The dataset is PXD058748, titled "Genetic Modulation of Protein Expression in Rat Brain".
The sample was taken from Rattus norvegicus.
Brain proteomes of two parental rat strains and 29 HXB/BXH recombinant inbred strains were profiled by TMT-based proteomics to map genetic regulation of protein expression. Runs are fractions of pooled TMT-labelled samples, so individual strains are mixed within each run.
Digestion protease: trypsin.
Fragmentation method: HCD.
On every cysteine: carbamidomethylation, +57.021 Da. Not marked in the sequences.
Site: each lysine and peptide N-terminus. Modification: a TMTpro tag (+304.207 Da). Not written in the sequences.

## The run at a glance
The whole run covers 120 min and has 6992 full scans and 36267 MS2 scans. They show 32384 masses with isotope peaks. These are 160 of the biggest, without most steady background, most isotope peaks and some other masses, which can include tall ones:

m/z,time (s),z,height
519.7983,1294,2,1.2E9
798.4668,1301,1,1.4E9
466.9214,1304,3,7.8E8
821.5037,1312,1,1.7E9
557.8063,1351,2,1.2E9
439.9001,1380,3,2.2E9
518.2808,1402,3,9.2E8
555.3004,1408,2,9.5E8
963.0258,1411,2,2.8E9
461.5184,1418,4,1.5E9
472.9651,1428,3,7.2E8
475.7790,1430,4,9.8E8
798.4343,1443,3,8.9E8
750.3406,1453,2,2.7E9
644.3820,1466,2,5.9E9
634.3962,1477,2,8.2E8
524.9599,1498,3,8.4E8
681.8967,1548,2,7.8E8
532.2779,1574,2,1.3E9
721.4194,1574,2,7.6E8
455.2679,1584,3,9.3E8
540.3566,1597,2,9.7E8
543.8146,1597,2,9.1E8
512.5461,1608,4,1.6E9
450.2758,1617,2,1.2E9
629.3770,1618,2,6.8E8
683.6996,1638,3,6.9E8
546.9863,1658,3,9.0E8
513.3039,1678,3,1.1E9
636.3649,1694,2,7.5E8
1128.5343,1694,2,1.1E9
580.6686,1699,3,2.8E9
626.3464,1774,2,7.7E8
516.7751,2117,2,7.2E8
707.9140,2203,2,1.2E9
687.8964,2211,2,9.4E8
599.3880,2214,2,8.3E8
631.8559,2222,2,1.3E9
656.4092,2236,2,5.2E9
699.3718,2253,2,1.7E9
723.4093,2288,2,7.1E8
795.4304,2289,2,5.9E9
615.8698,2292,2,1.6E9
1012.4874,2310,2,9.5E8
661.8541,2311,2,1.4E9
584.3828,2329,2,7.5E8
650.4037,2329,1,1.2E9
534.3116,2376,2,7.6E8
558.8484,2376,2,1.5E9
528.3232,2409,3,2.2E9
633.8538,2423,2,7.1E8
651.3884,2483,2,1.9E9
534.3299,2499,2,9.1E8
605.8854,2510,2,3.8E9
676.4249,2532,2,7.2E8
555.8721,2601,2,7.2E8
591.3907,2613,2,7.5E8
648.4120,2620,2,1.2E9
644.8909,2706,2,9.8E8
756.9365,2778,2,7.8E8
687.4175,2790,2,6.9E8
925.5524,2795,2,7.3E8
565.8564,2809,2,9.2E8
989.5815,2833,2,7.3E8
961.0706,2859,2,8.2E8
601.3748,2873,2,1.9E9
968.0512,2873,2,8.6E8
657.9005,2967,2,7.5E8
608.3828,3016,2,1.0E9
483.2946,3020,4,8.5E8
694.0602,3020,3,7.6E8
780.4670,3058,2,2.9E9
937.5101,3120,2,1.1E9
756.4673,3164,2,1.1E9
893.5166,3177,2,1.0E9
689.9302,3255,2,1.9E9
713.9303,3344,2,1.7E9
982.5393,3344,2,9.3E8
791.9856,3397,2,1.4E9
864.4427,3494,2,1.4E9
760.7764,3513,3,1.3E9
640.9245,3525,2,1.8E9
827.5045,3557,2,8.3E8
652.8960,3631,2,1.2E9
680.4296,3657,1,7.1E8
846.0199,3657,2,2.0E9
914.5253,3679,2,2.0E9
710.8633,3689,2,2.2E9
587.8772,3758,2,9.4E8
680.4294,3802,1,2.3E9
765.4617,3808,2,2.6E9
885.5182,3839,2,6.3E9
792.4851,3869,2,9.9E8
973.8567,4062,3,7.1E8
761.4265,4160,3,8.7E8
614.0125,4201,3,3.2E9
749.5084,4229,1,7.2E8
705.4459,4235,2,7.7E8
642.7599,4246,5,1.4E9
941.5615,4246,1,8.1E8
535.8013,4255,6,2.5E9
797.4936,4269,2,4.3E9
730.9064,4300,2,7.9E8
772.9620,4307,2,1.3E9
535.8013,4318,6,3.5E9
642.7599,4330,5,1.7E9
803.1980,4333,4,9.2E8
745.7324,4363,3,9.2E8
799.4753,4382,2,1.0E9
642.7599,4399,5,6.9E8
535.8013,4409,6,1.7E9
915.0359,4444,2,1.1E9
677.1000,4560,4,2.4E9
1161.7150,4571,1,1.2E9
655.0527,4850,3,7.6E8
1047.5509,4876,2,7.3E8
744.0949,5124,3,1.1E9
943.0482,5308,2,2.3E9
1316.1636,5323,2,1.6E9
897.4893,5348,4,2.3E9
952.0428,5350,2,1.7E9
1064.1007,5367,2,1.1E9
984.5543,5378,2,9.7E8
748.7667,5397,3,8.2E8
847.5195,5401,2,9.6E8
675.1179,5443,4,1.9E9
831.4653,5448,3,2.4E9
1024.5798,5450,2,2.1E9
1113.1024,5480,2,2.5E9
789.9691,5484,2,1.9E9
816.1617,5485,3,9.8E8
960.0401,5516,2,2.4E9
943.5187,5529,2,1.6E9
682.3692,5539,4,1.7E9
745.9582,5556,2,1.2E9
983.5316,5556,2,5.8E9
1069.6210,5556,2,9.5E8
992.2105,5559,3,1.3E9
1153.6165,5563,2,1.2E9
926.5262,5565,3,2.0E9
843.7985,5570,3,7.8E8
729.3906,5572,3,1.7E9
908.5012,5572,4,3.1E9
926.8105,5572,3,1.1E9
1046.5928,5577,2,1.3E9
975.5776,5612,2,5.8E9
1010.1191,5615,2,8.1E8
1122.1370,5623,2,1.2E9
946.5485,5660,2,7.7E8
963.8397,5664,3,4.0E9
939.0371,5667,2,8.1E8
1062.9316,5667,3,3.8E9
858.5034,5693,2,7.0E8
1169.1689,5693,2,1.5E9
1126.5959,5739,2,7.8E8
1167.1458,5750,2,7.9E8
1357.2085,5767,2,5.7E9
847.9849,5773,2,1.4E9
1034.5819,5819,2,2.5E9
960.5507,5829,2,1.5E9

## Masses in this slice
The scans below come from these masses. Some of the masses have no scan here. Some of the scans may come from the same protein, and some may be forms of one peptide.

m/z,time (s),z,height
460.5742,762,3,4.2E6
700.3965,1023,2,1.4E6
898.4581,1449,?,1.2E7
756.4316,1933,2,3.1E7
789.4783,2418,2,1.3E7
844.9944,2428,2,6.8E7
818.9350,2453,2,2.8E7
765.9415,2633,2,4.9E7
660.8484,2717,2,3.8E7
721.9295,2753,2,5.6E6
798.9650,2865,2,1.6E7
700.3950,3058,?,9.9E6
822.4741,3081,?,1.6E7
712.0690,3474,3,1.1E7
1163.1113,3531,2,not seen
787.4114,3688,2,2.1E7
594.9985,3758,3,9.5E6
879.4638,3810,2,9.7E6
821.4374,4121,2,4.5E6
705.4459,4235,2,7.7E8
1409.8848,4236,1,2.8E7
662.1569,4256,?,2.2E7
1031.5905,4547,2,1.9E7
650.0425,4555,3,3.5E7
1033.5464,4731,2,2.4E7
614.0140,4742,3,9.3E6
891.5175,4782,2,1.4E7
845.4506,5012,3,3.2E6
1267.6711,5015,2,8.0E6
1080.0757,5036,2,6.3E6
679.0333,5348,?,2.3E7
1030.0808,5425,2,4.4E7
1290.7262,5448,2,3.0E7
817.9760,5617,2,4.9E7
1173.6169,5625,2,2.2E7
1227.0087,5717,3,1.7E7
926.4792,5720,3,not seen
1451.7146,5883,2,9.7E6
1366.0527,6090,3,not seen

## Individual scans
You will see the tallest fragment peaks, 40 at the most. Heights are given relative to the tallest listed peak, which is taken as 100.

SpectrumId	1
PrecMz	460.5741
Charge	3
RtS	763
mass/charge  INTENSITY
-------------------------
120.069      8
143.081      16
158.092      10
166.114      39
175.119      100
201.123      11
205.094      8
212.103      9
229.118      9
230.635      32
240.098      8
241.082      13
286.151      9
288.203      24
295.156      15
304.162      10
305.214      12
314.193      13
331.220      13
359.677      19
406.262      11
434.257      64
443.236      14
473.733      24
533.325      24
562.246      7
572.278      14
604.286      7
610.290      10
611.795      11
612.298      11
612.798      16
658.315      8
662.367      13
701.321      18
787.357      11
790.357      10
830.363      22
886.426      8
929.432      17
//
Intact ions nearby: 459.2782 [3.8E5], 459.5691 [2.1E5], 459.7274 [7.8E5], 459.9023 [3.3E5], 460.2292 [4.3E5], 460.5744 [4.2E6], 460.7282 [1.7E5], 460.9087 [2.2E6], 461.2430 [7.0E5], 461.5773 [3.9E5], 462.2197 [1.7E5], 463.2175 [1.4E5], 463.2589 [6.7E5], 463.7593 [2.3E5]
ID: EVEEEERR (prob. 99%)
Annotation: y1 at 175.119; b1 at 434.257; y2++ at 166.114; y3++ at 230.635; y7++ at 473.733; b2 at 533.325; y6-NH3 at 830.363; y5++ at 359.677; y5-NH3 at 701.321; y7-NH3 at 929.432; y4++ at 295.156; y4-NH3 at 572.278; y3-NH3 at 443.236; y2 at 331.220; y2-NH3 at 314.193; b3 at 662.367; intact tag at 305.214; a1 at 406.262; int(VE-CO) at 201.123; y1-NH3 at 158.092; int(VE) at 229.118; y4-H2O++ at 286.151

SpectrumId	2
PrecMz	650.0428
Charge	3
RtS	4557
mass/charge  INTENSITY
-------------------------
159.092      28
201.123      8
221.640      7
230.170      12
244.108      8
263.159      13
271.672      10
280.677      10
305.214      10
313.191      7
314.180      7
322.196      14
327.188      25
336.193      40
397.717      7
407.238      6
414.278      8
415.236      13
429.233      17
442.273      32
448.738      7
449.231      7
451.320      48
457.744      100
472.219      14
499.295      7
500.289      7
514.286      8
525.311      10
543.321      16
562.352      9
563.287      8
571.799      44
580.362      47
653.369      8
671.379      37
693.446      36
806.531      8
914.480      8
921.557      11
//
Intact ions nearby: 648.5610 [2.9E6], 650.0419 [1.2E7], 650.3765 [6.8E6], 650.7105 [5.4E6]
ID: HTQWGIDILEK (prob. 99%)
Annotation: b5++ at 457.744; y1 at 451.320; y2 at 580.362; b7++ at 571.799; b3++ at 336.193; b3 at 671.379; y3 at 693.446; b1 at 442.273; imm W at 159.092; b3-H2O++ at 327.188; b4++ at 429.233; b2 at 543.321; int(WGID) at 472.219; b2-H2O++ at 263.159; y5 at 921.557; intact tag at 305.214; b2-H2O at 525.311; y2-H2O at 562.352; a1 at 414.278; b5 at 914.480; b6++ at 514.286; b7-NH3++ at 563.287; y4 at 806.531; int(WG) at 244.108; b3-H2O at 653.369; b5-NH3++ at 449.231; b1++ at 221.640; b5-H2O++ at 448.738

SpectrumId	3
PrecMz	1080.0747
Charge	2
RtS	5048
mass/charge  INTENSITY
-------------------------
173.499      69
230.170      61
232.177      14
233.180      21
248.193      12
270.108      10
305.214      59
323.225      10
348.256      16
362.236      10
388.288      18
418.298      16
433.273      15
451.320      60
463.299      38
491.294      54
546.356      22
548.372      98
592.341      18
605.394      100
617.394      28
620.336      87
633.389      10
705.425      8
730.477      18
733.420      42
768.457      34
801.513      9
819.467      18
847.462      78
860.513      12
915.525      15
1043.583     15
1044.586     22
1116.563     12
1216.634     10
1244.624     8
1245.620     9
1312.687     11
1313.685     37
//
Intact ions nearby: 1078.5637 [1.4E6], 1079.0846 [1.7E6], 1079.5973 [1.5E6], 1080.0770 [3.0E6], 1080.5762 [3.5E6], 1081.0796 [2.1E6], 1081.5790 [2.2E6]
ID: WELNPGDGAFYGPK (prob. 99%)
Annotation: y3 at 605.394; y2 at 548.372; b2 at 620.336; b4 at 847.462; y1 at 451.320; intact tag at 305.214; b1 at 491.294; b3 at 733.420; a1 at 463.299; y4 at 768.457; a4 at 819.467; a2 at 592.341; y7 at 1043.583; y5 at 915.525; b7 at 1116.563; y10 at 1312.687; int(PGD) at 270.108; a9 at 1216.634; b9 M+1 at 1245.620; b9 at 1244.624; a3 at 705.425

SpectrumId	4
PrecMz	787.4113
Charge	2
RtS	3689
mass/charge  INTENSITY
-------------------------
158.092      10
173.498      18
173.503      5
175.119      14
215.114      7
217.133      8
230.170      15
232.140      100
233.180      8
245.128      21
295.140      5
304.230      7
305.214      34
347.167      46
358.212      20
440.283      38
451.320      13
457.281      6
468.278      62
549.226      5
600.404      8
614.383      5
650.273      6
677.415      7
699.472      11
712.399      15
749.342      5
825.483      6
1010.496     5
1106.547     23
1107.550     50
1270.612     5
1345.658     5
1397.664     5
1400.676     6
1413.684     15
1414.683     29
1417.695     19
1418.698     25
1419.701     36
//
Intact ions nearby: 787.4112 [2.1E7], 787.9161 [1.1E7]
ID: YPFIVTSDDGR (prob. 99%)
Annotation: y2 at 232.140; b1 at 468.278; y3 at 347.167; a1 at 440.283; intact tag at 305.214; y10 at 1106.547; int(PF) at 245.128; int(PFI) at 358.212; b3 at 712.399; y1 at 175.119; y1-NH3 at 158.092; int(PF-CO) at 217.133; y2-NH3 at 215.114; b4 at 825.483; y6 at 650.273; int(PFIV) at 457.281; y7 at 749.342; y5 at 549.226

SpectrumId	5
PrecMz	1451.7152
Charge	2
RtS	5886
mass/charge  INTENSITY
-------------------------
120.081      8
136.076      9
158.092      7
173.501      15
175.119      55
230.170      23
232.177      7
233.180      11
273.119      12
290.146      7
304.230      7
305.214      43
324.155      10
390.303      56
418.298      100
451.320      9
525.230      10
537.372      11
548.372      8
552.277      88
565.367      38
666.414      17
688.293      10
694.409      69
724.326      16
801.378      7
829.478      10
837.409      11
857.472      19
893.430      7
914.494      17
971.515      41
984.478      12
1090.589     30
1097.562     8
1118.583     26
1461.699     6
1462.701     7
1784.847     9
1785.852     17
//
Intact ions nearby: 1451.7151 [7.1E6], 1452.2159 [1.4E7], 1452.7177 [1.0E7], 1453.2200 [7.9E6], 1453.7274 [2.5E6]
ID: LFEYGGFPPESNYLFLGDYVDR (prob. 99%)
Annotation: b1 at 418.298; y4 at 552.277; b3 at 694.409; a1 at 390.303; y1 at 175.119; intact tag at 305.214; b6 at 971.515; b2 at 565.367; a7 at 1090.589; b7 at 1118.583; b4 at 857.472; y15 M+1 at 1785.852; b5 at 914.494; a3 at 666.414; y6 at 724.326; y2-NH3 at 273.119; y8 at 984.478; a2 at 537.372; y7 at 837.409; int(PPESN) at 525.230; a4 at 829.478; int(PPE) at 324.155; int(PPESNY) at 688.293; y15 at 1784.847; imm Y at 136.076; y9 at 1097.562; imm F at 120.081; y12 M+1 at 1462.701; y2 at 290.146; y1-NH3 at 158.092; y12 at 1461.699

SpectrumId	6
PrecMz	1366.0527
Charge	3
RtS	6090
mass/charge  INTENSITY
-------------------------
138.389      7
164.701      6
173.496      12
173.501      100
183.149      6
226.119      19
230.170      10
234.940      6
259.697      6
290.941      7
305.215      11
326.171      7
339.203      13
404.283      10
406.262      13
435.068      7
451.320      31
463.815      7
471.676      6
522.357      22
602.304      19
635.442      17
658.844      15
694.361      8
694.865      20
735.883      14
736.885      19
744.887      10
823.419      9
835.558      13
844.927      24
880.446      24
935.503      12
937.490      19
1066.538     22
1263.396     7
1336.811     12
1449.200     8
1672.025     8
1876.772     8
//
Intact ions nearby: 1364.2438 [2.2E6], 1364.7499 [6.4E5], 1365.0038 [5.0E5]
ID: VSDDTIMHLATAEALMEAGSSPDLPQLYSLLAK (prob. 90%)
Annotation: y1 at 451.320; b13++ at 844.927; b14++ at 880.446; b7 at 1066.538; y2 at 522.357; int(PQ) at 226.119; b8++ at 602.304; y3 at 635.442; b9++ at 658.844; b11-H2O++ at 735.883; y5 at 835.558; int(LPQ) at 339.203; y9 at 1336.811; b6 at 935.503; intact tag at 305.215; b11++ at 744.887; b1 at 404.283; b10++ at 694.361; int(PDL) at 326.171

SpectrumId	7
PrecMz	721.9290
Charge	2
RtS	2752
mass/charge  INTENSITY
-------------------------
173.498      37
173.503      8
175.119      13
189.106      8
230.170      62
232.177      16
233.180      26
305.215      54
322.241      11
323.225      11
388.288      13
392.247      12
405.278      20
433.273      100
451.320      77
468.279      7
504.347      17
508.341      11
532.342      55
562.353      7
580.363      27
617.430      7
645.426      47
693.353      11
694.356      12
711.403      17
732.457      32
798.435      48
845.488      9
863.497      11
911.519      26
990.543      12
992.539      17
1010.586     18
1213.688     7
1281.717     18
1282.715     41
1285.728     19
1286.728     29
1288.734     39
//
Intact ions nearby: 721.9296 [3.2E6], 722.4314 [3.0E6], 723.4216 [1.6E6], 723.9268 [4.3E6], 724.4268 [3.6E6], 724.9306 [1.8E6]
ID: QVLSMEK (prob. 99%)
Annotation: b1 at 433.273; y1 at 451.320; b2 at 532.342; intact tag at 305.215; y4 at 798.435; b3 at 645.426; b4 at 732.457; y2 at 580.363; y5 at 911.519; a1 at 405.278; y6 at 1010.586; a2 at 504.347; y3 at 711.403; b6 at 992.539; b5 at 863.497; b5-H2O at 845.488; y2-H2O at 562.353; a3 at 617.430

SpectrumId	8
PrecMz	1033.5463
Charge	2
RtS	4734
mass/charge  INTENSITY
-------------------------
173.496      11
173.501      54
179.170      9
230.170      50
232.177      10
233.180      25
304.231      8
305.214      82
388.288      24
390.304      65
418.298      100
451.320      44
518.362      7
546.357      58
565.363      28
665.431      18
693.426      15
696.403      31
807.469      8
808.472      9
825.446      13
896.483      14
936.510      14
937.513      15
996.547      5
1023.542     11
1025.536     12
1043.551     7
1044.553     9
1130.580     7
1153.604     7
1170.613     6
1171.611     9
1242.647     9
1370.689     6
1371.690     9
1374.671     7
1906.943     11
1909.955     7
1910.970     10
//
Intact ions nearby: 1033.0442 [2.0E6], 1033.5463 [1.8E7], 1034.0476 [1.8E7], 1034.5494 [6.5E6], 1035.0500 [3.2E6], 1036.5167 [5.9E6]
ID: IQFNESFAEMNK (prob. 99%)
Annotation: b1 at 418.298; intact tag at 305.214; a1 at 390.304; b2 at 546.357; y1 at 451.320; y3 at 696.403; y2 at 565.363; a3 at 665.431; b3 at 693.426; b5 M+1 at 937.513; b5 at 936.510; y5 at 896.483; y4 at 825.446; y6-H2O at 1025.536; b6 at 1023.542; b9 M+1 at 1371.690; b4 at 807.469; y7 at 1130.580; a2 at 518.362; y6 at 1043.551; b7 at 1170.613; b9 at 1370.689

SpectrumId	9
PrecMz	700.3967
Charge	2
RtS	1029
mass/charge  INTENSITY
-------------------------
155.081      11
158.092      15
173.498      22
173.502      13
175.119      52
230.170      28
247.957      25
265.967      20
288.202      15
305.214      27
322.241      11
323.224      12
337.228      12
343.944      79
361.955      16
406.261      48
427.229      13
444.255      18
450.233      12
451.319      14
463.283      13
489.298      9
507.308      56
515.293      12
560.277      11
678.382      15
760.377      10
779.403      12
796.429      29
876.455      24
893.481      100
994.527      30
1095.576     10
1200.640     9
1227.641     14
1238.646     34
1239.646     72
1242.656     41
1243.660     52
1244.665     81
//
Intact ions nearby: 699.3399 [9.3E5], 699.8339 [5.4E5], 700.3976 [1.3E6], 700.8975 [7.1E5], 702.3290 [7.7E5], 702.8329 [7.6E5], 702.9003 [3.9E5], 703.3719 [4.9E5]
ID: TTPPPSAPTAR (prob. 99%)
Annotation: y9 at 893.481; b2 at 507.308; y1 at 175.119; b1 at 406.261; y10 at 994.527; y8 at 796.429; intact tag at 305.214; y9-NH3 at 876.455; y4 at 444.255; y1-NH3 at 158.092; y4-NH3 at 427.229; y5 at 515.293; int(PPPSA) at 450.233; y8-NH3 at 779.403; b2-H2O at 489.298

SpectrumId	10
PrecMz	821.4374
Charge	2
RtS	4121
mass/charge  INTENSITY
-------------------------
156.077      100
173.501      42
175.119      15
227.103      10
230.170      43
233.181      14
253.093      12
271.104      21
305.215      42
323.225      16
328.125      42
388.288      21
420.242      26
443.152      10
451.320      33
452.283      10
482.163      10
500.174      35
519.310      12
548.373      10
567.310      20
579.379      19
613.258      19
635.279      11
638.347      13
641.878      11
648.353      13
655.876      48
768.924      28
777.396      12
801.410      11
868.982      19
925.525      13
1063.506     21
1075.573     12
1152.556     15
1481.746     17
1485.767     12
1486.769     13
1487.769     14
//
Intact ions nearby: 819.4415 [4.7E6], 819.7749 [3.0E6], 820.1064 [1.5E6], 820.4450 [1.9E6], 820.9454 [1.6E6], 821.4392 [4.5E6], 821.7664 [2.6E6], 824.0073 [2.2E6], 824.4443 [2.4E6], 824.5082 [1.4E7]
ID: FDAYFDQK (prob. 99%)
Annotation: intact tag at 305.215; y1 at 451.320; b6 at 1063.506; b2 at 567.310; y2 at 579.379; b3 at 638.347; y6 at 1075.573; b4 at 801.410; b1 at 452.283
Probable second peptide in the scan: DVEETKPELSLLGDGDH [z=3] - y1 at 156.077; y2 at 271.104; y3 at 328.125; y4 at 443.152; y5 at 500.174; b2 at 519.310; y6 at 613.258; b3 at 648.353; b4 at 777.396; y11 at 1152.556

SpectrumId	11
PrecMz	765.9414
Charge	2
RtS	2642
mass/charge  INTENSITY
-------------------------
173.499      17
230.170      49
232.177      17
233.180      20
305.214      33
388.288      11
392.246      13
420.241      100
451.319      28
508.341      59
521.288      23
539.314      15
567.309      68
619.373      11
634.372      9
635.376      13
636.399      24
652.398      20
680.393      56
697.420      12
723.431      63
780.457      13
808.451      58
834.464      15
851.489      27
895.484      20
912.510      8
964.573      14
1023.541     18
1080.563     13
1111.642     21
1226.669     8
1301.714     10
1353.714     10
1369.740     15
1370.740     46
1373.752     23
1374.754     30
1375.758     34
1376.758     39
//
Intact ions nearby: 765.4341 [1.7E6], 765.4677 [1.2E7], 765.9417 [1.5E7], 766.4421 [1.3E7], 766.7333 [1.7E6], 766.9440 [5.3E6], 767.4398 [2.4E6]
ID: DFLQSQGK (prob. 99%)
Annotation: b1 at 420.241; b2 at 567.309; y4 at 723.431; y2 at 508.341; b4 at 808.451; b3 at 680.393; intact tag at 305.214; y1 at 451.319; y5 at 851.489; y3 at 636.399; y7 at 1111.642; b5 at 895.484; a3 at 652.398; b6 at 1023.541; a2 at 539.314; y5-NH3 at 834.464; y6 at 964.573; b7 at 1080.563; a1 at 392.246; a4 at 780.457; y3-NH3 at 619.373

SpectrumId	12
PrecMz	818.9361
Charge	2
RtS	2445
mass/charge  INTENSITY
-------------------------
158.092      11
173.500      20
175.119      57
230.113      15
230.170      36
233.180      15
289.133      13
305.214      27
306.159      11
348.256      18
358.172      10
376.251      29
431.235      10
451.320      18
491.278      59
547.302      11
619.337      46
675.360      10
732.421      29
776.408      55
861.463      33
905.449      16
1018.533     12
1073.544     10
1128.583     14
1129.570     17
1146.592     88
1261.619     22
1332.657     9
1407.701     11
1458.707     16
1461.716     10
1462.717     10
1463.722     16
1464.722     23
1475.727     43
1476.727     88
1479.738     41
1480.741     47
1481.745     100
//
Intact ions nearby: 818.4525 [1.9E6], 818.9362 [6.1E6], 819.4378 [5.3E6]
ID: ADQIETQQLMR (prob. 99%)
Annotation: y9 at 1146.592; b2 at 491.278; y1 at 175.119; y6 at 776.408; b3 at 619.337; b5 at 861.463; b1 at 376.251; b4 at 732.421; intact tag at 305.214; y10 at 1261.619; a1 at 348.256; y9-NH3 at 1129.570; y7 at 905.449; int(TQ) at 230.113; y9-H2O at 1128.583; y2-NH3 at 289.133; y8 at 1018.533; y2 at 306.159; y1-NH3 at 158.092; y4 at 547.302; y5 at 675.360; int(TQQ) at 358.172; b7-NH3 at 1073.544

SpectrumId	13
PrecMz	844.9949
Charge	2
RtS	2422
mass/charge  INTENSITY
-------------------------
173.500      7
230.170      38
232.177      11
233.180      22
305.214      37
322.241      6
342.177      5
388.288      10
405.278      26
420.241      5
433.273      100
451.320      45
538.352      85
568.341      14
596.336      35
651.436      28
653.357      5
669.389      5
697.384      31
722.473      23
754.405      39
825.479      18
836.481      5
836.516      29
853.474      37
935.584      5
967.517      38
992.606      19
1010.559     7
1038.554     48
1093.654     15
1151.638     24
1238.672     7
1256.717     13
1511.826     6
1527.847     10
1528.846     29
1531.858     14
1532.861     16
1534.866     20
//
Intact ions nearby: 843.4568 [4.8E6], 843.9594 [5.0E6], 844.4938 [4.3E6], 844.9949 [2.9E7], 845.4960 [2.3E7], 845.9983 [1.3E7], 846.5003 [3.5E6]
ID: QYTGVNAISK (prob. 99%)
Annotation: b1 at 433.273; y2 at 538.352; b7 at 1038.554; y1 at 451.320; b4 at 754.405; b6 at 967.517; intact tag at 305.214; b5 at 853.474; b2 at 596.336; b3 at 697.384; y5 at 836.516; y3 at 651.436; a1 at 405.278; b8 at 1151.638; y4 at 722.473; y7 at 992.606; a5 at 825.479; y8 at 1093.654; a2 at 568.341; y9 at 1256.717; a7 at 1010.559; b9 at 1238.672; a3 at 669.389; int(GVNA) at 342.177; precursor-NH3++ at 836.481; y6 at 935.584

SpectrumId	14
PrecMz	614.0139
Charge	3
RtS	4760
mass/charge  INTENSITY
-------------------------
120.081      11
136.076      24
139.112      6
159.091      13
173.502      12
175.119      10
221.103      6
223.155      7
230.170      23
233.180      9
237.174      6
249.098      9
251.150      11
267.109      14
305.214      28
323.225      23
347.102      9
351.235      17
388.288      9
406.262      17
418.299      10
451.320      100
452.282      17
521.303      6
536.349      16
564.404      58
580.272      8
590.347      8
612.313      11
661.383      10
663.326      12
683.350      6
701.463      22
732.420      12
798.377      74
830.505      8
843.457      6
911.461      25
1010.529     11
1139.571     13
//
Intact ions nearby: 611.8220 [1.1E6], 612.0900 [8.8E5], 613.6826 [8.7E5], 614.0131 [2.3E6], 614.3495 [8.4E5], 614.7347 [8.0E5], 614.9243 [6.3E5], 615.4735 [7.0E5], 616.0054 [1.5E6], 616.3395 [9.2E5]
ID: FCADLVEHLK (prob. 99%)
Annotation: y1 at 451.320; b4 at 798.377; y2 at 564.404; intact tag at 305.214; b5 at 911.461; y3 at 701.463; y3++ at 351.235; b1 at 452.282; int(EH) at 267.109; b7 at 1139.571; b6 at 1010.529; imm F at 120.081; int(HL) at 251.150; b2 at 612.313; int(EH-H2O) at 249.098; int(CAD) at 347.102; y4 at 830.505; int(HL-CO) at 223.155; b3 at 683.350

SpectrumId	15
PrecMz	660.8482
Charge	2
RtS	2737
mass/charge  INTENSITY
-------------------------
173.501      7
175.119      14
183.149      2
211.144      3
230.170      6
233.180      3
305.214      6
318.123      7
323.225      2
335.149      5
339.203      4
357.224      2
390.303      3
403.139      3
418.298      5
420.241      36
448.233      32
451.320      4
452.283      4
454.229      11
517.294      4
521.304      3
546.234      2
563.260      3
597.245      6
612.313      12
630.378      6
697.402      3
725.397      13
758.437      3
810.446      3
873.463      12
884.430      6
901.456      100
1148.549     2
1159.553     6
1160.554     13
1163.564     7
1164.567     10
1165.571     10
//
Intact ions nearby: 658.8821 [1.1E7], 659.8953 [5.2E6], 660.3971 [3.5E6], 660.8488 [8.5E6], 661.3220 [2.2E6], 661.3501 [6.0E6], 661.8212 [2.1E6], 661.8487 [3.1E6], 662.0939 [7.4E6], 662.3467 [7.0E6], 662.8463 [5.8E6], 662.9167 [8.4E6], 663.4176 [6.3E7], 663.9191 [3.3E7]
ID: DPLQDICR (prob. 99%)
Annotation: y7 at 901.456; b1 at 420.241; y3 at 448.233; y1 at 175.119; b5 at 873.463; int(PLQD) at 454.229; y2-NH3 at 318.123; b3 at 630.378; intact tag at 305.214; y7-NH3 at 884.430; y2 at 335.149; int(PLQ) at 339.203; b2 at 517.294; y4 at 563.260; b4 at 758.437; int(PL) at 211.144; y4-NH3 at 546.234; int(PL-CO) at 183.149

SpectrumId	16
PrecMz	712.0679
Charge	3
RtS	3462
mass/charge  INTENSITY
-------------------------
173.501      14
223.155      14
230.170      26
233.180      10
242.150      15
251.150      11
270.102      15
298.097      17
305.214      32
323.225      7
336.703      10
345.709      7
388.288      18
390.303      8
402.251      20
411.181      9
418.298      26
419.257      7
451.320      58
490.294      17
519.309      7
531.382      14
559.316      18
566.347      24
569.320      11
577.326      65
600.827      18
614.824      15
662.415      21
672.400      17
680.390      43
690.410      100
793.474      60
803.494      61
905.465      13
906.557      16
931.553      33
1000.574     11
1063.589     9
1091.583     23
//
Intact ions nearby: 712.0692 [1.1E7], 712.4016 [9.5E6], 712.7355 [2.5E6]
ID: GGASIIQCHILNDK (prob. 99%)
Annotation: b5 at 690.410; b4 at 577.326; b6 at 803.494; y4 at 793.474; y1 at 451.320; y3 at 680.390; b7 at 931.553; intact tag at 305.214; y2 at 566.347; b8 at 1091.583; a5 at 662.415; b4-H2O at 559.316; b3 at 490.294; int(CH) at 298.097; b5-H2O at 672.400; y5 at 906.557; b9++ at 614.824; int(IQ) at 242.150; int(CH-CO) at 270.102; int(HI-CO) at 223.155; int(HI) at 251.150; a8 at 1063.589; int(CHI) at 411.181; b2 at 419.257

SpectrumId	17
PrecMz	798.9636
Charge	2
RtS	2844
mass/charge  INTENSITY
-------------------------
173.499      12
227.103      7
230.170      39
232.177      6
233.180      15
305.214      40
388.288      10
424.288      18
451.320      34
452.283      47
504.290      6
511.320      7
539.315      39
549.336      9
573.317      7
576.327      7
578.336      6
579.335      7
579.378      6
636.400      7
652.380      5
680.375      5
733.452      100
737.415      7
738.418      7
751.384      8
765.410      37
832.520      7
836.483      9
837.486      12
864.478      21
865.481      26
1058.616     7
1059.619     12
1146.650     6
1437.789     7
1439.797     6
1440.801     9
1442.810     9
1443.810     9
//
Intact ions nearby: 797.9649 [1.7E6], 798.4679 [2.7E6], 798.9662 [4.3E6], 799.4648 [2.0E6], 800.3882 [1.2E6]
ID: FSPEVPGQK (prob. 99%)
Annotation: y4 at 733.452; b1 at 452.283; intact tag at 305.214; b2 at 539.315; b4 at 765.410; y1 at 451.320; b5 at 864.478; a1 at 424.288; a5 at 836.483; y3 at 636.400; y5 at 832.520; a2 at 511.320; a4 at 737.415; y7 at 1058.616; int(PE) at 227.103; y2 at 579.378

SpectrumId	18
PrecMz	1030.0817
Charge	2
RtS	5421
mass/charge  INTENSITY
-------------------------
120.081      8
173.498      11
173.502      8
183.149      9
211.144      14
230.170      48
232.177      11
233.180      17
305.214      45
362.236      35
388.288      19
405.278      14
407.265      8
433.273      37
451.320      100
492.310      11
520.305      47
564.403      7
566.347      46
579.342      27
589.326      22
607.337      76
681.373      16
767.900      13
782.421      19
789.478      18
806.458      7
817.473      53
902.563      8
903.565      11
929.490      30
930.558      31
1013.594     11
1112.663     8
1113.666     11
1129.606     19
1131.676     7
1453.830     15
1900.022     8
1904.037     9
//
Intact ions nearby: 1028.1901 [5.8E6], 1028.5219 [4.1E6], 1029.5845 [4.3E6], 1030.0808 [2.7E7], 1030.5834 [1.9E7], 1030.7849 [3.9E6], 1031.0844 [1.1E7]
ID: GASSPLITVFTDDK (prob. 99%)
Annotation: y1 at 451.320; b4 at 607.337; b6 at 817.473; b3 at 520.305; y2 at 566.347; intact tag at 305.214; b2 at 433.273; b1 at 362.236; b7 at 930.558; y5 at 929.490; a4 at 579.342; b4-H2O at 589.326; y4 at 782.421; y7 at 1129.606; a6 at 789.478; y3 at 681.373; int(PL) at 211.144; a2 at 405.278; b8-H2O at 1013.594; a3 at 492.310; int(PL-CO) at 183.149; imm F at 120.081; a7 at 902.563; b9-H2O at 1112.663

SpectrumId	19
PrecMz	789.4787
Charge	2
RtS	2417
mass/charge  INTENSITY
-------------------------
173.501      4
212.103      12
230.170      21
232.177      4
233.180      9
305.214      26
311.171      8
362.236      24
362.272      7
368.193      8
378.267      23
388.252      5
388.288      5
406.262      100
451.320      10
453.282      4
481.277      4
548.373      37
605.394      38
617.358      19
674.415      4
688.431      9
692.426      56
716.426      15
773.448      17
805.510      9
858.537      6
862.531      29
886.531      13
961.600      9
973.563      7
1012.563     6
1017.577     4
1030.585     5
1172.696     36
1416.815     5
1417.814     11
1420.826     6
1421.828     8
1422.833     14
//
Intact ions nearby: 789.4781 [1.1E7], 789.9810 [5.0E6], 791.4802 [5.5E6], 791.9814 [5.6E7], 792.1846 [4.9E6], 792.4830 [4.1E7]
ID: TPNVGISGPK (prob. 99%)
Annotation: b1 at 406.262; y4 at 692.426; y3 at 605.394; y2 at 548.373; y9 at 1172.696; y6 at 862.531; intact tag at 305.214; a1 at 378.267; b3 at 617.358; b5 at 773.448; b4 at 716.426; b6 at 886.531; int(PN) at 212.103; y1 at 451.320; a4 at 688.431; y7 at 961.600; y5 at 805.510; int(PNVG) at 368.193; int(PNV) at 311.171; b7 at 973.563; a6 at 858.537; b8 at 1030.585; int(PNVGI) at 481.277; y4-H2O at 674.415

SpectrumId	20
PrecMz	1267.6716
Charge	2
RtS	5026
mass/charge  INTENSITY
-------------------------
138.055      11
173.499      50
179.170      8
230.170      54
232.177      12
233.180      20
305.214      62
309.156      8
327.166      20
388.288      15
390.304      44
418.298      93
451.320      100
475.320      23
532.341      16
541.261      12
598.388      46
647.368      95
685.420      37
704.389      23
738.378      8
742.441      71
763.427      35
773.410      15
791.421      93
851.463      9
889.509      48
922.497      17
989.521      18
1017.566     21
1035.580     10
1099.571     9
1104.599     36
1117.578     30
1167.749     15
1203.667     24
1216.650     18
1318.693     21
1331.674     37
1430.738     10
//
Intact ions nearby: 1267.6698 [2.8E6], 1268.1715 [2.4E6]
ID: LGGDGSPTQVDVSQFGSFK (prob. 99%)
Annotation: y1 at 451.320; b4 at 647.368; b6 at 791.421; b1 at 418.298; y4 at 742.441; intact tag at 305.214; y5 at 889.509; y2 at 598.388; a1 at 390.304; y3 at 685.420; b11 at 1331.674; y7 at 1104.599; a6 at 763.427; b9 at 1117.578; y8 at 1203.667; b2 at 475.320; b5 at 704.389; y9 at 1318.693; y6 at 1017.566; int(PTQ) at 327.166; b10 at 1216.650; b8 at 989.521; b3 at 532.341; y11++ at 773.410; int(PTQVD) at 541.261; b12 at 1430.738; b9-H2O at 1099.571; int(PTQ-H2O) at 309.156

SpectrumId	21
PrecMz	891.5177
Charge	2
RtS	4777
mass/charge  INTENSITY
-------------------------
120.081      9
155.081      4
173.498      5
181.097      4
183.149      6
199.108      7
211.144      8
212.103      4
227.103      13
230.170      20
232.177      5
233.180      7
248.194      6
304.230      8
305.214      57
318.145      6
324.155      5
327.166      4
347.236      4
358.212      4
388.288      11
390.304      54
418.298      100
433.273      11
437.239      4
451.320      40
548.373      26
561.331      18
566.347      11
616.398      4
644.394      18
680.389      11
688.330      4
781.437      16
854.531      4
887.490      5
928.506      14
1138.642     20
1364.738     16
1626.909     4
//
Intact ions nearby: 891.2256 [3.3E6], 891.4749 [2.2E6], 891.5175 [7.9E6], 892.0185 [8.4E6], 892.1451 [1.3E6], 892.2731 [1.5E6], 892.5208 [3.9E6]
ID: LPEPLFTNDK (prob. 99%)
Annotation: b1 at 418.298; intact tag at 305.214; a1 at 390.304; y1 at 451.320; y7 at 1138.642; b3 at 644.394; y9 at 1364.738; y4 at 781.437; y5 at 928.506; int(PE) at 227.103; y3 at 680.389; y2 at 566.347; imm F at 120.081; int(PL) at 211.144; int(PE-CO) at 199.108; int(PL-CO) at 183.149; int(PEP) at 324.155; int(PLF) at 358.212; b5 at 854.531; int(PEPL) at 437.239; int(PLFTND) at 688.330; a3 at 616.398

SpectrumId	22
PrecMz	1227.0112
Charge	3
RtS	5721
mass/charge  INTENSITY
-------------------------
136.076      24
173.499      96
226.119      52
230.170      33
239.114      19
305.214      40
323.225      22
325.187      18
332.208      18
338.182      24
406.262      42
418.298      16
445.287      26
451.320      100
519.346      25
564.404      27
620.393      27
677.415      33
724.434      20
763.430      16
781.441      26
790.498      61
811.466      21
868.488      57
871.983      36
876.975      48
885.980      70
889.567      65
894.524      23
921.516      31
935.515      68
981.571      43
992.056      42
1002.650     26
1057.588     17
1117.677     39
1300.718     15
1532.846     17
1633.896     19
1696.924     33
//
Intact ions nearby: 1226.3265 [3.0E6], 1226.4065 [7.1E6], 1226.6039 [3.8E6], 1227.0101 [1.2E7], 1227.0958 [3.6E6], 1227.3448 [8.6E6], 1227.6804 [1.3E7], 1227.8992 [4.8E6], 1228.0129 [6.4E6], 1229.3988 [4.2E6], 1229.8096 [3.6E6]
ID: TLTGIVIDSGDGVTHVIPVAEGYVIGSCIK (prob. 99%)
Annotation: y1 at 451.320; b15++ at 885.980; b16++ at 935.515; b6 at 889.567; b5 at 790.498; y5 at 868.488; b15-H2O++ at 876.975; y6 at 981.571; b1 at 406.262; b17++ at 992.056; intact tag at 305.214; b8 at 1117.677; b4 at 677.415; y13 at 1696.924; b3 at 620.393; y2 at 564.404; b7 at 1002.650; b2 at 519.346; int(VTH) at 338.182; imm Y at 136.076; y4 at 811.466; y3 at 724.434; int(TH) at 239.114; b14 at 1633.896; b13 at 1532.846; y9 at 1300.718

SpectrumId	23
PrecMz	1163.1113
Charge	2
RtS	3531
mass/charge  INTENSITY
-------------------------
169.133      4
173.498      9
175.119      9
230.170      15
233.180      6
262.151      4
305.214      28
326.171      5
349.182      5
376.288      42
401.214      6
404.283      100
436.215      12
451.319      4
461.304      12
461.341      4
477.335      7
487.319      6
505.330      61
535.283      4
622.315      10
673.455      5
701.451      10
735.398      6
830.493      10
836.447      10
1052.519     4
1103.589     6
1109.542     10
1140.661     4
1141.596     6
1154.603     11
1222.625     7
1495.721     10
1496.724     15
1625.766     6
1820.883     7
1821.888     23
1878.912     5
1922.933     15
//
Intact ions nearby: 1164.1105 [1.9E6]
ID: VTPVEGSEIGSETLSVSSSR (prob. 99%)
Annotation: b1 at 404.283; b2 at 505.330; a1 at 376.288; intact tag at 305.214; y15 M+1 at 1496.724; y4 at 436.215; precursor-NH3++ at 1154.603; y8 at 836.447; b4 at 701.451; y6 at 622.315; y15 at 1495.721; b5 at 830.493; y11 at 1109.542; y1 at 175.119; y12 at 1222.625; a2 at 477.335; y18 at 1820.883; b8 at 1103.589; b2-H2O at 487.319; y7 at 735.398; a4 at 673.455; y3 at 349.182; int(PVE) at 326.171; y5 at 535.283; y10 at 1052.519; y2 at 262.151

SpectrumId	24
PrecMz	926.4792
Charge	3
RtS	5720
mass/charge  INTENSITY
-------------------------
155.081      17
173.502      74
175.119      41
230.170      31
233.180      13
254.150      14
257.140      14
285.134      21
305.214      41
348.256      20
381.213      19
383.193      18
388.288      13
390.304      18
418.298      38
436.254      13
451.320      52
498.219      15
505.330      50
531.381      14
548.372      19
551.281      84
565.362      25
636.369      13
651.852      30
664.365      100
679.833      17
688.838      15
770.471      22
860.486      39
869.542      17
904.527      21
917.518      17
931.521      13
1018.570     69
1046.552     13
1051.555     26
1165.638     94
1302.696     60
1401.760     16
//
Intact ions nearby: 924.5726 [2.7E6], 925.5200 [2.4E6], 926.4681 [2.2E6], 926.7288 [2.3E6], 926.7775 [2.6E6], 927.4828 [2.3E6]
ID: MDLPVADDNTVHFNSTLMALIR (prob. 99%)
Annotation: b3 at 664.365; y10 at 1165.638; b2 at 551.281; y9 at 1018.570; y11 at 1302.696; y1 at 175.119; intact tag at 305.214; b5 at 860.486; y11++ at 651.852; y8 at 904.527; int(HF) at 285.134; int(PVAD) at 383.193; y12 at 1401.760; int(PVADD) at 498.219; int(HF-CO) at 257.140; b6 at 931.521; a3 at 636.369; b1 at 436.254; b7 at 1046.552

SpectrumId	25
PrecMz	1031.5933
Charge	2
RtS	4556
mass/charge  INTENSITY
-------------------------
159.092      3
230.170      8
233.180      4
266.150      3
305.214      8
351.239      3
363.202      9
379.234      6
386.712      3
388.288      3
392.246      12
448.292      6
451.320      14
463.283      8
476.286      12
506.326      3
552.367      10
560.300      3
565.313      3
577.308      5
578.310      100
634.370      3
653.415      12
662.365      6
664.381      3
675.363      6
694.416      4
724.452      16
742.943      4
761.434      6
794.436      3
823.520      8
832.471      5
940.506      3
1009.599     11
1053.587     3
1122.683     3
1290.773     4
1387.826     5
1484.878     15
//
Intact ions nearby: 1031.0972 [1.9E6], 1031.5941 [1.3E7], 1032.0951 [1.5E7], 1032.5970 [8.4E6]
ID: SADPPPAIWVATTK (prob. 99%)
Annotation: b3 at 578.310; y4 at 724.452; y11 at 1484.878; y1 at 451.320; int(PPPAI) at 476.286; y3 at 653.415; b1 at 392.246; y6 at 1009.599; y2 at 552.367; int(PPPA) at 363.202; intact tag at 305.214; y5 at 823.520; b2 at 463.283; b4 at 675.363; int(PPPAIW) at 662.365; int(PPAI) at 379.234; y10 at 1387.826; y11++ at 742.943; y10++ at 694.416; y9 at 1290.773; int(PPAIW) at 565.313; int(PPAIWV) at 664.381; b7 at 940.506; imm W at 159.092; b8 at 1053.587; int(PPA) at 266.150; b3-H2O at 560.300; y7 at 1122.683

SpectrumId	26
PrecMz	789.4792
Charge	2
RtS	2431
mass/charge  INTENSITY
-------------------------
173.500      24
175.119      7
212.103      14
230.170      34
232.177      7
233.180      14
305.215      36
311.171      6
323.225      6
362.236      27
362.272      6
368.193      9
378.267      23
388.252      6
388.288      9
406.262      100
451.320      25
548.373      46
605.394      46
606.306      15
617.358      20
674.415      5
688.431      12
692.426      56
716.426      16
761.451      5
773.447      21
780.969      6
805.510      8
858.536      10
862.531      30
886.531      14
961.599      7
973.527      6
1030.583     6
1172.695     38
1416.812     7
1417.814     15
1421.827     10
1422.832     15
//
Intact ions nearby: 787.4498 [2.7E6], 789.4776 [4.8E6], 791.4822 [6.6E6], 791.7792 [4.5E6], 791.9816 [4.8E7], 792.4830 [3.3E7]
The same precursor as scan 19 and at about the same time. Recurring here: scan 19's y1, y2, y3, y4, y5, y6, y7 and y9.
ID: TPNVGISGPK (prob. 99%)
Annotation: b1 at 406.262; y4 at 692.426; y3 at 605.394; y2 at 548.373; y9 at 1172.695; intact tag at 305.215; y6 at 862.531; y1 at 451.320; a1 at 378.267; b5 at 773.447; b3 at 617.358; b4 at 716.426; b6 at 886.531; int(PN) at 212.103; a4 at 688.431; a6 at 858.536; int(PNVG) at 368.193; y5 at 805.510; y7 at 961.599; int(PNV) at 311.171; precursor-NH3++ at 780.969; b8 at 1030.583; y4-H2O at 674.415

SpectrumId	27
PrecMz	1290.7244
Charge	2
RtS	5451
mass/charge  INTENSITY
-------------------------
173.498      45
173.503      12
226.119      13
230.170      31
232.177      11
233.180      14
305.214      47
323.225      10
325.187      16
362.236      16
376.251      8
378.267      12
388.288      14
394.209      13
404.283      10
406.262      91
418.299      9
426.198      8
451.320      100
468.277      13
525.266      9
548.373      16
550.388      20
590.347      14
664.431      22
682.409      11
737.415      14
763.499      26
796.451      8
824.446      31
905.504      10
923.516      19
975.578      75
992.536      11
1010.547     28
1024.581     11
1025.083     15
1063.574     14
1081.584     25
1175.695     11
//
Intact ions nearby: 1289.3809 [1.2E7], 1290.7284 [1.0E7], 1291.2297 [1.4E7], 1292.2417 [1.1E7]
ID: TPSFSVSAPQVSIPDVNVK (prob. 99%)
Annotation: y1 at 451.320; b1 at 406.262; y6 at 975.578; intact tag at 305.214; b5 at 824.446; b7 at 1010.547; y4 at 763.499; b8 at 1081.584; y3 at 664.431; y2 at 550.388; b6 at 923.516; int(PQV) at 325.187; b8-H2O at 1063.574; b3 at 590.347; b4 at 737.415; int(PQ) at 226.119; a1 at 378.267; b7-H2O at 992.536; y8 at 1175.695; b6-H2O at 905.504; int(PDVNV) at 525.266; a5 at 796.451; int(PDVN) at 426.198

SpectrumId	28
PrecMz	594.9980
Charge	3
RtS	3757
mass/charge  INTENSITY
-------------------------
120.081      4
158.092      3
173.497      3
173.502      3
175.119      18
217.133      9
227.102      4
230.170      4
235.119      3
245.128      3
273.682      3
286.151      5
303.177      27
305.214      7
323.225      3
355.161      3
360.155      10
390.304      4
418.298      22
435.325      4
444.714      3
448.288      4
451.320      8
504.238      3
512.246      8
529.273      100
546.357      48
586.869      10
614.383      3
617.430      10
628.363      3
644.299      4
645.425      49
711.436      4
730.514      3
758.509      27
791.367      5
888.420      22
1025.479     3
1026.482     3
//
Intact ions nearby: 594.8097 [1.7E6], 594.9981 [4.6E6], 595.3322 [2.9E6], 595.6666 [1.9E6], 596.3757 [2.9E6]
ID: LQVLHPFDPEQR (prob. 99%)
Annotation: y4 at 529.273; b3 at 645.425; b2 at 546.357; b4 at 758.509; y2 at 303.177; y7 at 888.420; b1 at 418.298; y1 at 175.119; int(PFD) at 360.155; a3 at 617.430; int(PF-CO) at 217.133; y4-NH3 at 512.246; intact tag at 305.214; y2-NH3 at 286.151; y6 at 791.367; y5 at 644.299; imm F at 120.081; a1 at 390.304; b5++ at 448.288; int(PE) at 227.102; a4 at 730.514; int(HP) at 235.119; y1-NH3 at 158.092; int(PEQ) at 355.161; y8-H2O++ at 504.238; y8 M+1 at 1026.482; y7++ at 444.714; int(PF) at 245.128; y8 at 1025.479

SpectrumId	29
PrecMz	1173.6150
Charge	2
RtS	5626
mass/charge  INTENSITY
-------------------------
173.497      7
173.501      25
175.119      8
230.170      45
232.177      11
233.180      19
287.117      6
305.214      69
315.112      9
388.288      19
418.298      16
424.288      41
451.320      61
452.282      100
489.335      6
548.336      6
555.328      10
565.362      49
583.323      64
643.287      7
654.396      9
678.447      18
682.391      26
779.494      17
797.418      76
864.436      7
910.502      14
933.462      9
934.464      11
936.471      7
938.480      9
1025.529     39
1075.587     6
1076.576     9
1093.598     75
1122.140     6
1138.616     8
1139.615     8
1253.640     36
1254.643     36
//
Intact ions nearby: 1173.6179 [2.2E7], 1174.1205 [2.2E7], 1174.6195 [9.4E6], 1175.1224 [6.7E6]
ID: FMVDIDLDPGCTLNK (prob. 99%)
Annotation: b1 at 452.282; b4 at 797.418; y7 at 1093.598; intact tag at 305.214; b2 at 583.323; y1 at 451.320; y2 at 565.362; a1 at 424.288; b6 at 1025.529; b8 M+1 at 1254.643; b8 at 1253.640; b3 at 682.391; y3 at 678.447; y4 at 779.494; b5 at 910.502; a2 at 555.328; int(PGC) at 315.112; a3 at 654.396; y7-NH3 at 1076.576; b7 M+1 at 1139.615; b7 at 1138.616; int(PGCTLN) at 643.287; y2-NH3 at 548.336; y7-H2O at 1075.587

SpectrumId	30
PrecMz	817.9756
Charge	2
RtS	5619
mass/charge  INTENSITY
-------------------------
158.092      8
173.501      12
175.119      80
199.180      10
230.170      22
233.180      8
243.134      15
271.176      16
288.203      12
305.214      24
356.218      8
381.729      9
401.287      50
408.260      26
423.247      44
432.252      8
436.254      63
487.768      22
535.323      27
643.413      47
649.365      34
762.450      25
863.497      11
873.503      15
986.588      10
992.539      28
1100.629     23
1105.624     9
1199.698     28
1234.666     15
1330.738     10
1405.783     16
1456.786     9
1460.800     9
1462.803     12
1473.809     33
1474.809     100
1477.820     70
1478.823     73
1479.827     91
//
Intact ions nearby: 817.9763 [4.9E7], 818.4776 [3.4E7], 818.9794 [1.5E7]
ID: MVNLTELELIR (prob. 99%)
Annotation: y1 at 175.119; b1 at 436.254; y3 at 401.287; y5 at 643.413; b3 at 649.365; b6 at 992.539; y10 at 1199.698; b2 at 535.323; a1 at 408.260; b4 at 762.450; intact tag at 305.214; y9 at 1100.629; y2-NH3 at 271.176; y7 at 873.503; b8 at 1234.666; int(EL) at 243.134; y2 at 288.203; b5 at 863.497; y8 at 986.588; b7 at 1105.624; y1-NH3 at 158.092; int(LEL) at 356.218

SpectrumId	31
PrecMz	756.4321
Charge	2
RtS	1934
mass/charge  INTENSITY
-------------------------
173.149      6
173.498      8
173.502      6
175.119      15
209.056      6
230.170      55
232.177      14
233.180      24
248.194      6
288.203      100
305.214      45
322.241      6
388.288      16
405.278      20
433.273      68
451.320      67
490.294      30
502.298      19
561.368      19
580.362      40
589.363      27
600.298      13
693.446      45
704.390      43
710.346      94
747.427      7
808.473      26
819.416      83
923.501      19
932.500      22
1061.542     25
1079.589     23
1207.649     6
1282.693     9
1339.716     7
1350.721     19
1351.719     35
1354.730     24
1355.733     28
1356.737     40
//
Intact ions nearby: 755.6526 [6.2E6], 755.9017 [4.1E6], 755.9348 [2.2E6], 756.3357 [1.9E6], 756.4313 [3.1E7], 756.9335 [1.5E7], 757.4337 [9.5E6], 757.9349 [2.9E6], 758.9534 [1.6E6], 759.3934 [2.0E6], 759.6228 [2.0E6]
ID: QGVDDIEK (prob. 99%)
Annotation: b5 at 819.416; b1 at 433.273; y1 at 451.320; intact tag at 305.214; y3 at 693.446; b4 at 704.390; y2 at 580.362; b2 at 490.294; b3 at 589.363; y4 at 808.473; b7 at 1061.542; y7 at 1079.589; b6 at 932.500; a1 at 405.278; y5 at 923.501; a3 at 561.368; precursor-H2O++ at 747.427

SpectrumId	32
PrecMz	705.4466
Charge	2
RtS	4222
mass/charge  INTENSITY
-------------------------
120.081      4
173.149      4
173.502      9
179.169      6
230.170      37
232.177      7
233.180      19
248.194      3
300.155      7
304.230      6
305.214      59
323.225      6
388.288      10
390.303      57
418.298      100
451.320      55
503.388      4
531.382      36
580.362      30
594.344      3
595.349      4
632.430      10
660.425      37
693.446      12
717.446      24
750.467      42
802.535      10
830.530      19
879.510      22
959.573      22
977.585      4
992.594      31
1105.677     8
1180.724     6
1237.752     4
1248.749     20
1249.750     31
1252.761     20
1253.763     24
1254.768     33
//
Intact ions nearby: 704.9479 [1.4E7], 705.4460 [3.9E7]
ID: ILEGLEK (prob. 90%); LLEGIEK (prob. 5%)
Mass alone cannot separate the I and L versions.
Annotation for the first candidate: b1 at 418.298; intact tag at 305.214; a1 at 390.303; y1 at 451.320; y4 at 750.467; b3 at 660.425; b2 at 531.382; y6 at 992.594; y2 at 580.362; b4 at 717.446; y5 at 879.510; b6 at 959.573; b5 at 830.530; y3 at 693.446; a5 at 802.535; a3 at 632.430; int(LEG) at 300.155; a2 at 503.388

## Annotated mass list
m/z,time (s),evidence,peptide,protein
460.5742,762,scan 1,EVEEEERR,Limch1
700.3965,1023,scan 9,TTPPPSAPTAR,Arhgap21
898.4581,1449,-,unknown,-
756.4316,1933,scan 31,QGVDDIEK,Map1b
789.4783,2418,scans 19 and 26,TPNVGISGPK,Ahnak
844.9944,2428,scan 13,QYTGVNAISK,Actr3
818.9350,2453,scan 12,ADQIETQQLMR,Ehd3 (or a close relative)
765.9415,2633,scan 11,DFLQSQGK,Rnpep
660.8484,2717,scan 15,DPLQDICR,Pgm2l1
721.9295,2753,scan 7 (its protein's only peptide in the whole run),QVLSMEK,Kcnq2 (or a close relative) (rests on one peptide)
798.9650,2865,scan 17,FSPEVPGQK,Map1b
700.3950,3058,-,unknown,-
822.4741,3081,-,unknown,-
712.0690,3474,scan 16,GGASIIQCHILNDK,Wdr48
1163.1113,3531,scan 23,VTPVEGSEIGSETLSVSSSR,Plppr4
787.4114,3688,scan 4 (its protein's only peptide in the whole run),YPFIVTSDDGR,Nt5e (rests on one peptide)
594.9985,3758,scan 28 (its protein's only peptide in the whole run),LQVLHPFDPEQR,Mkrn2 (rests on one peptide)
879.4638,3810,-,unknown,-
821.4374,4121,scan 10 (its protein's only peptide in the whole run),FDAYFDQK,Chka (rests on one peptide)
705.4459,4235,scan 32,ILEGLEK,Map1b (or a close relative)
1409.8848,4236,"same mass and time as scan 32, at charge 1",ILEGLEK,Map1b (or a close relative)
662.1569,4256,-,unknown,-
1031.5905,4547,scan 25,SADPPPAIWVATTK,Wdr48
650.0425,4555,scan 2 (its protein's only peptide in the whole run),HTQWGIDILEK,Fnbp1 (rests on one peptide)
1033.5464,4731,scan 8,IQFNESFAEMNK,Cox4i1
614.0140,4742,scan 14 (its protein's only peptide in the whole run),FCADLVEHLK,Prtfdc1 (rests on one peptide)
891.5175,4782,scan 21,LPEPLFTNDK,Arhgap21
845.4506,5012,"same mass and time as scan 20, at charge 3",LGGDGSPTQVDVSQFGSFK,Map1b
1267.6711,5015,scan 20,LGGDGSPTQVDVSQFGSFK,Map1b
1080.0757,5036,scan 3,WELNPGDGAFYGPK,Tars1
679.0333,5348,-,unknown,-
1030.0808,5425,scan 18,GASSPLITVFTDDK,Nomo1
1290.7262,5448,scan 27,TPSFSVSAPQVSIPDVNVK,Ahnak
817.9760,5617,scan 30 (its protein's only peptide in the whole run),MVNLTELELIR,Lrrc8a (rests on one peptide)
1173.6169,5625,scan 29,FMVDIDLDPGCTLNK,Tars1
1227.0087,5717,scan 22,TLTGIVIDSGDGVTHVIPVAEGYVIGSCIK,a variant or close relative of Actr3
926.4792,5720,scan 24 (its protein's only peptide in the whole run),MDLPVADDNTVHFNSTLMALIR,Cacna1a (rests on one peptide)
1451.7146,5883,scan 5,LFEYGGFPPESNYLFLGDYVDR,Ppp1ca (or a close relative)
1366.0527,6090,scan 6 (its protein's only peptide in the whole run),VSDDTIMHLATAEALMEAGSSPDLPQLYSLLAK,Adprh (rests on one peptide)

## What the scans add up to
- Scans 3 and 29: 2 peptides of Threonine--tRNA ligase 1, cytoplasmic (Tars1, Q5XHY5). These scans cover residues 502-515 and 618-632 of its 695 residues.
- Scans 9 and 21: 2 peptides of Rho GTPase-activating protein 21 (Arhgap21, A0A8I6GDA1). These scans cover residues 321-331 and 1262-1271 of its 1981 residues.
- Scans 13 and 22: 2 peptides of Actin-related protein 3 (Actr3, Q4V7C7) or of its close relatives.
- Scans 16 and 25: 2 peptides of WD repeat-containing protein 48 (Wdr48, A6I3Y0). These scans cover residues 305-318 and 359-372 of its 712 residues.
- Scans 17, 20, 31 and 32: 4 peptides of Microtubule-associated protein 1B (Map1b, P15205). These scans cover residues 90-98, 498-504, 911-918 and 1489-1507 of its 2461 residues. 1 of the peptides could also come from a close relative.
- Scans 19, 26 and 27: 2 peptides of AHNAK nucleoprotein (Ahnak, A0ABK0LFP9). These scans cover residues 4727-4736 and 4986-5004 of its 5678 residues.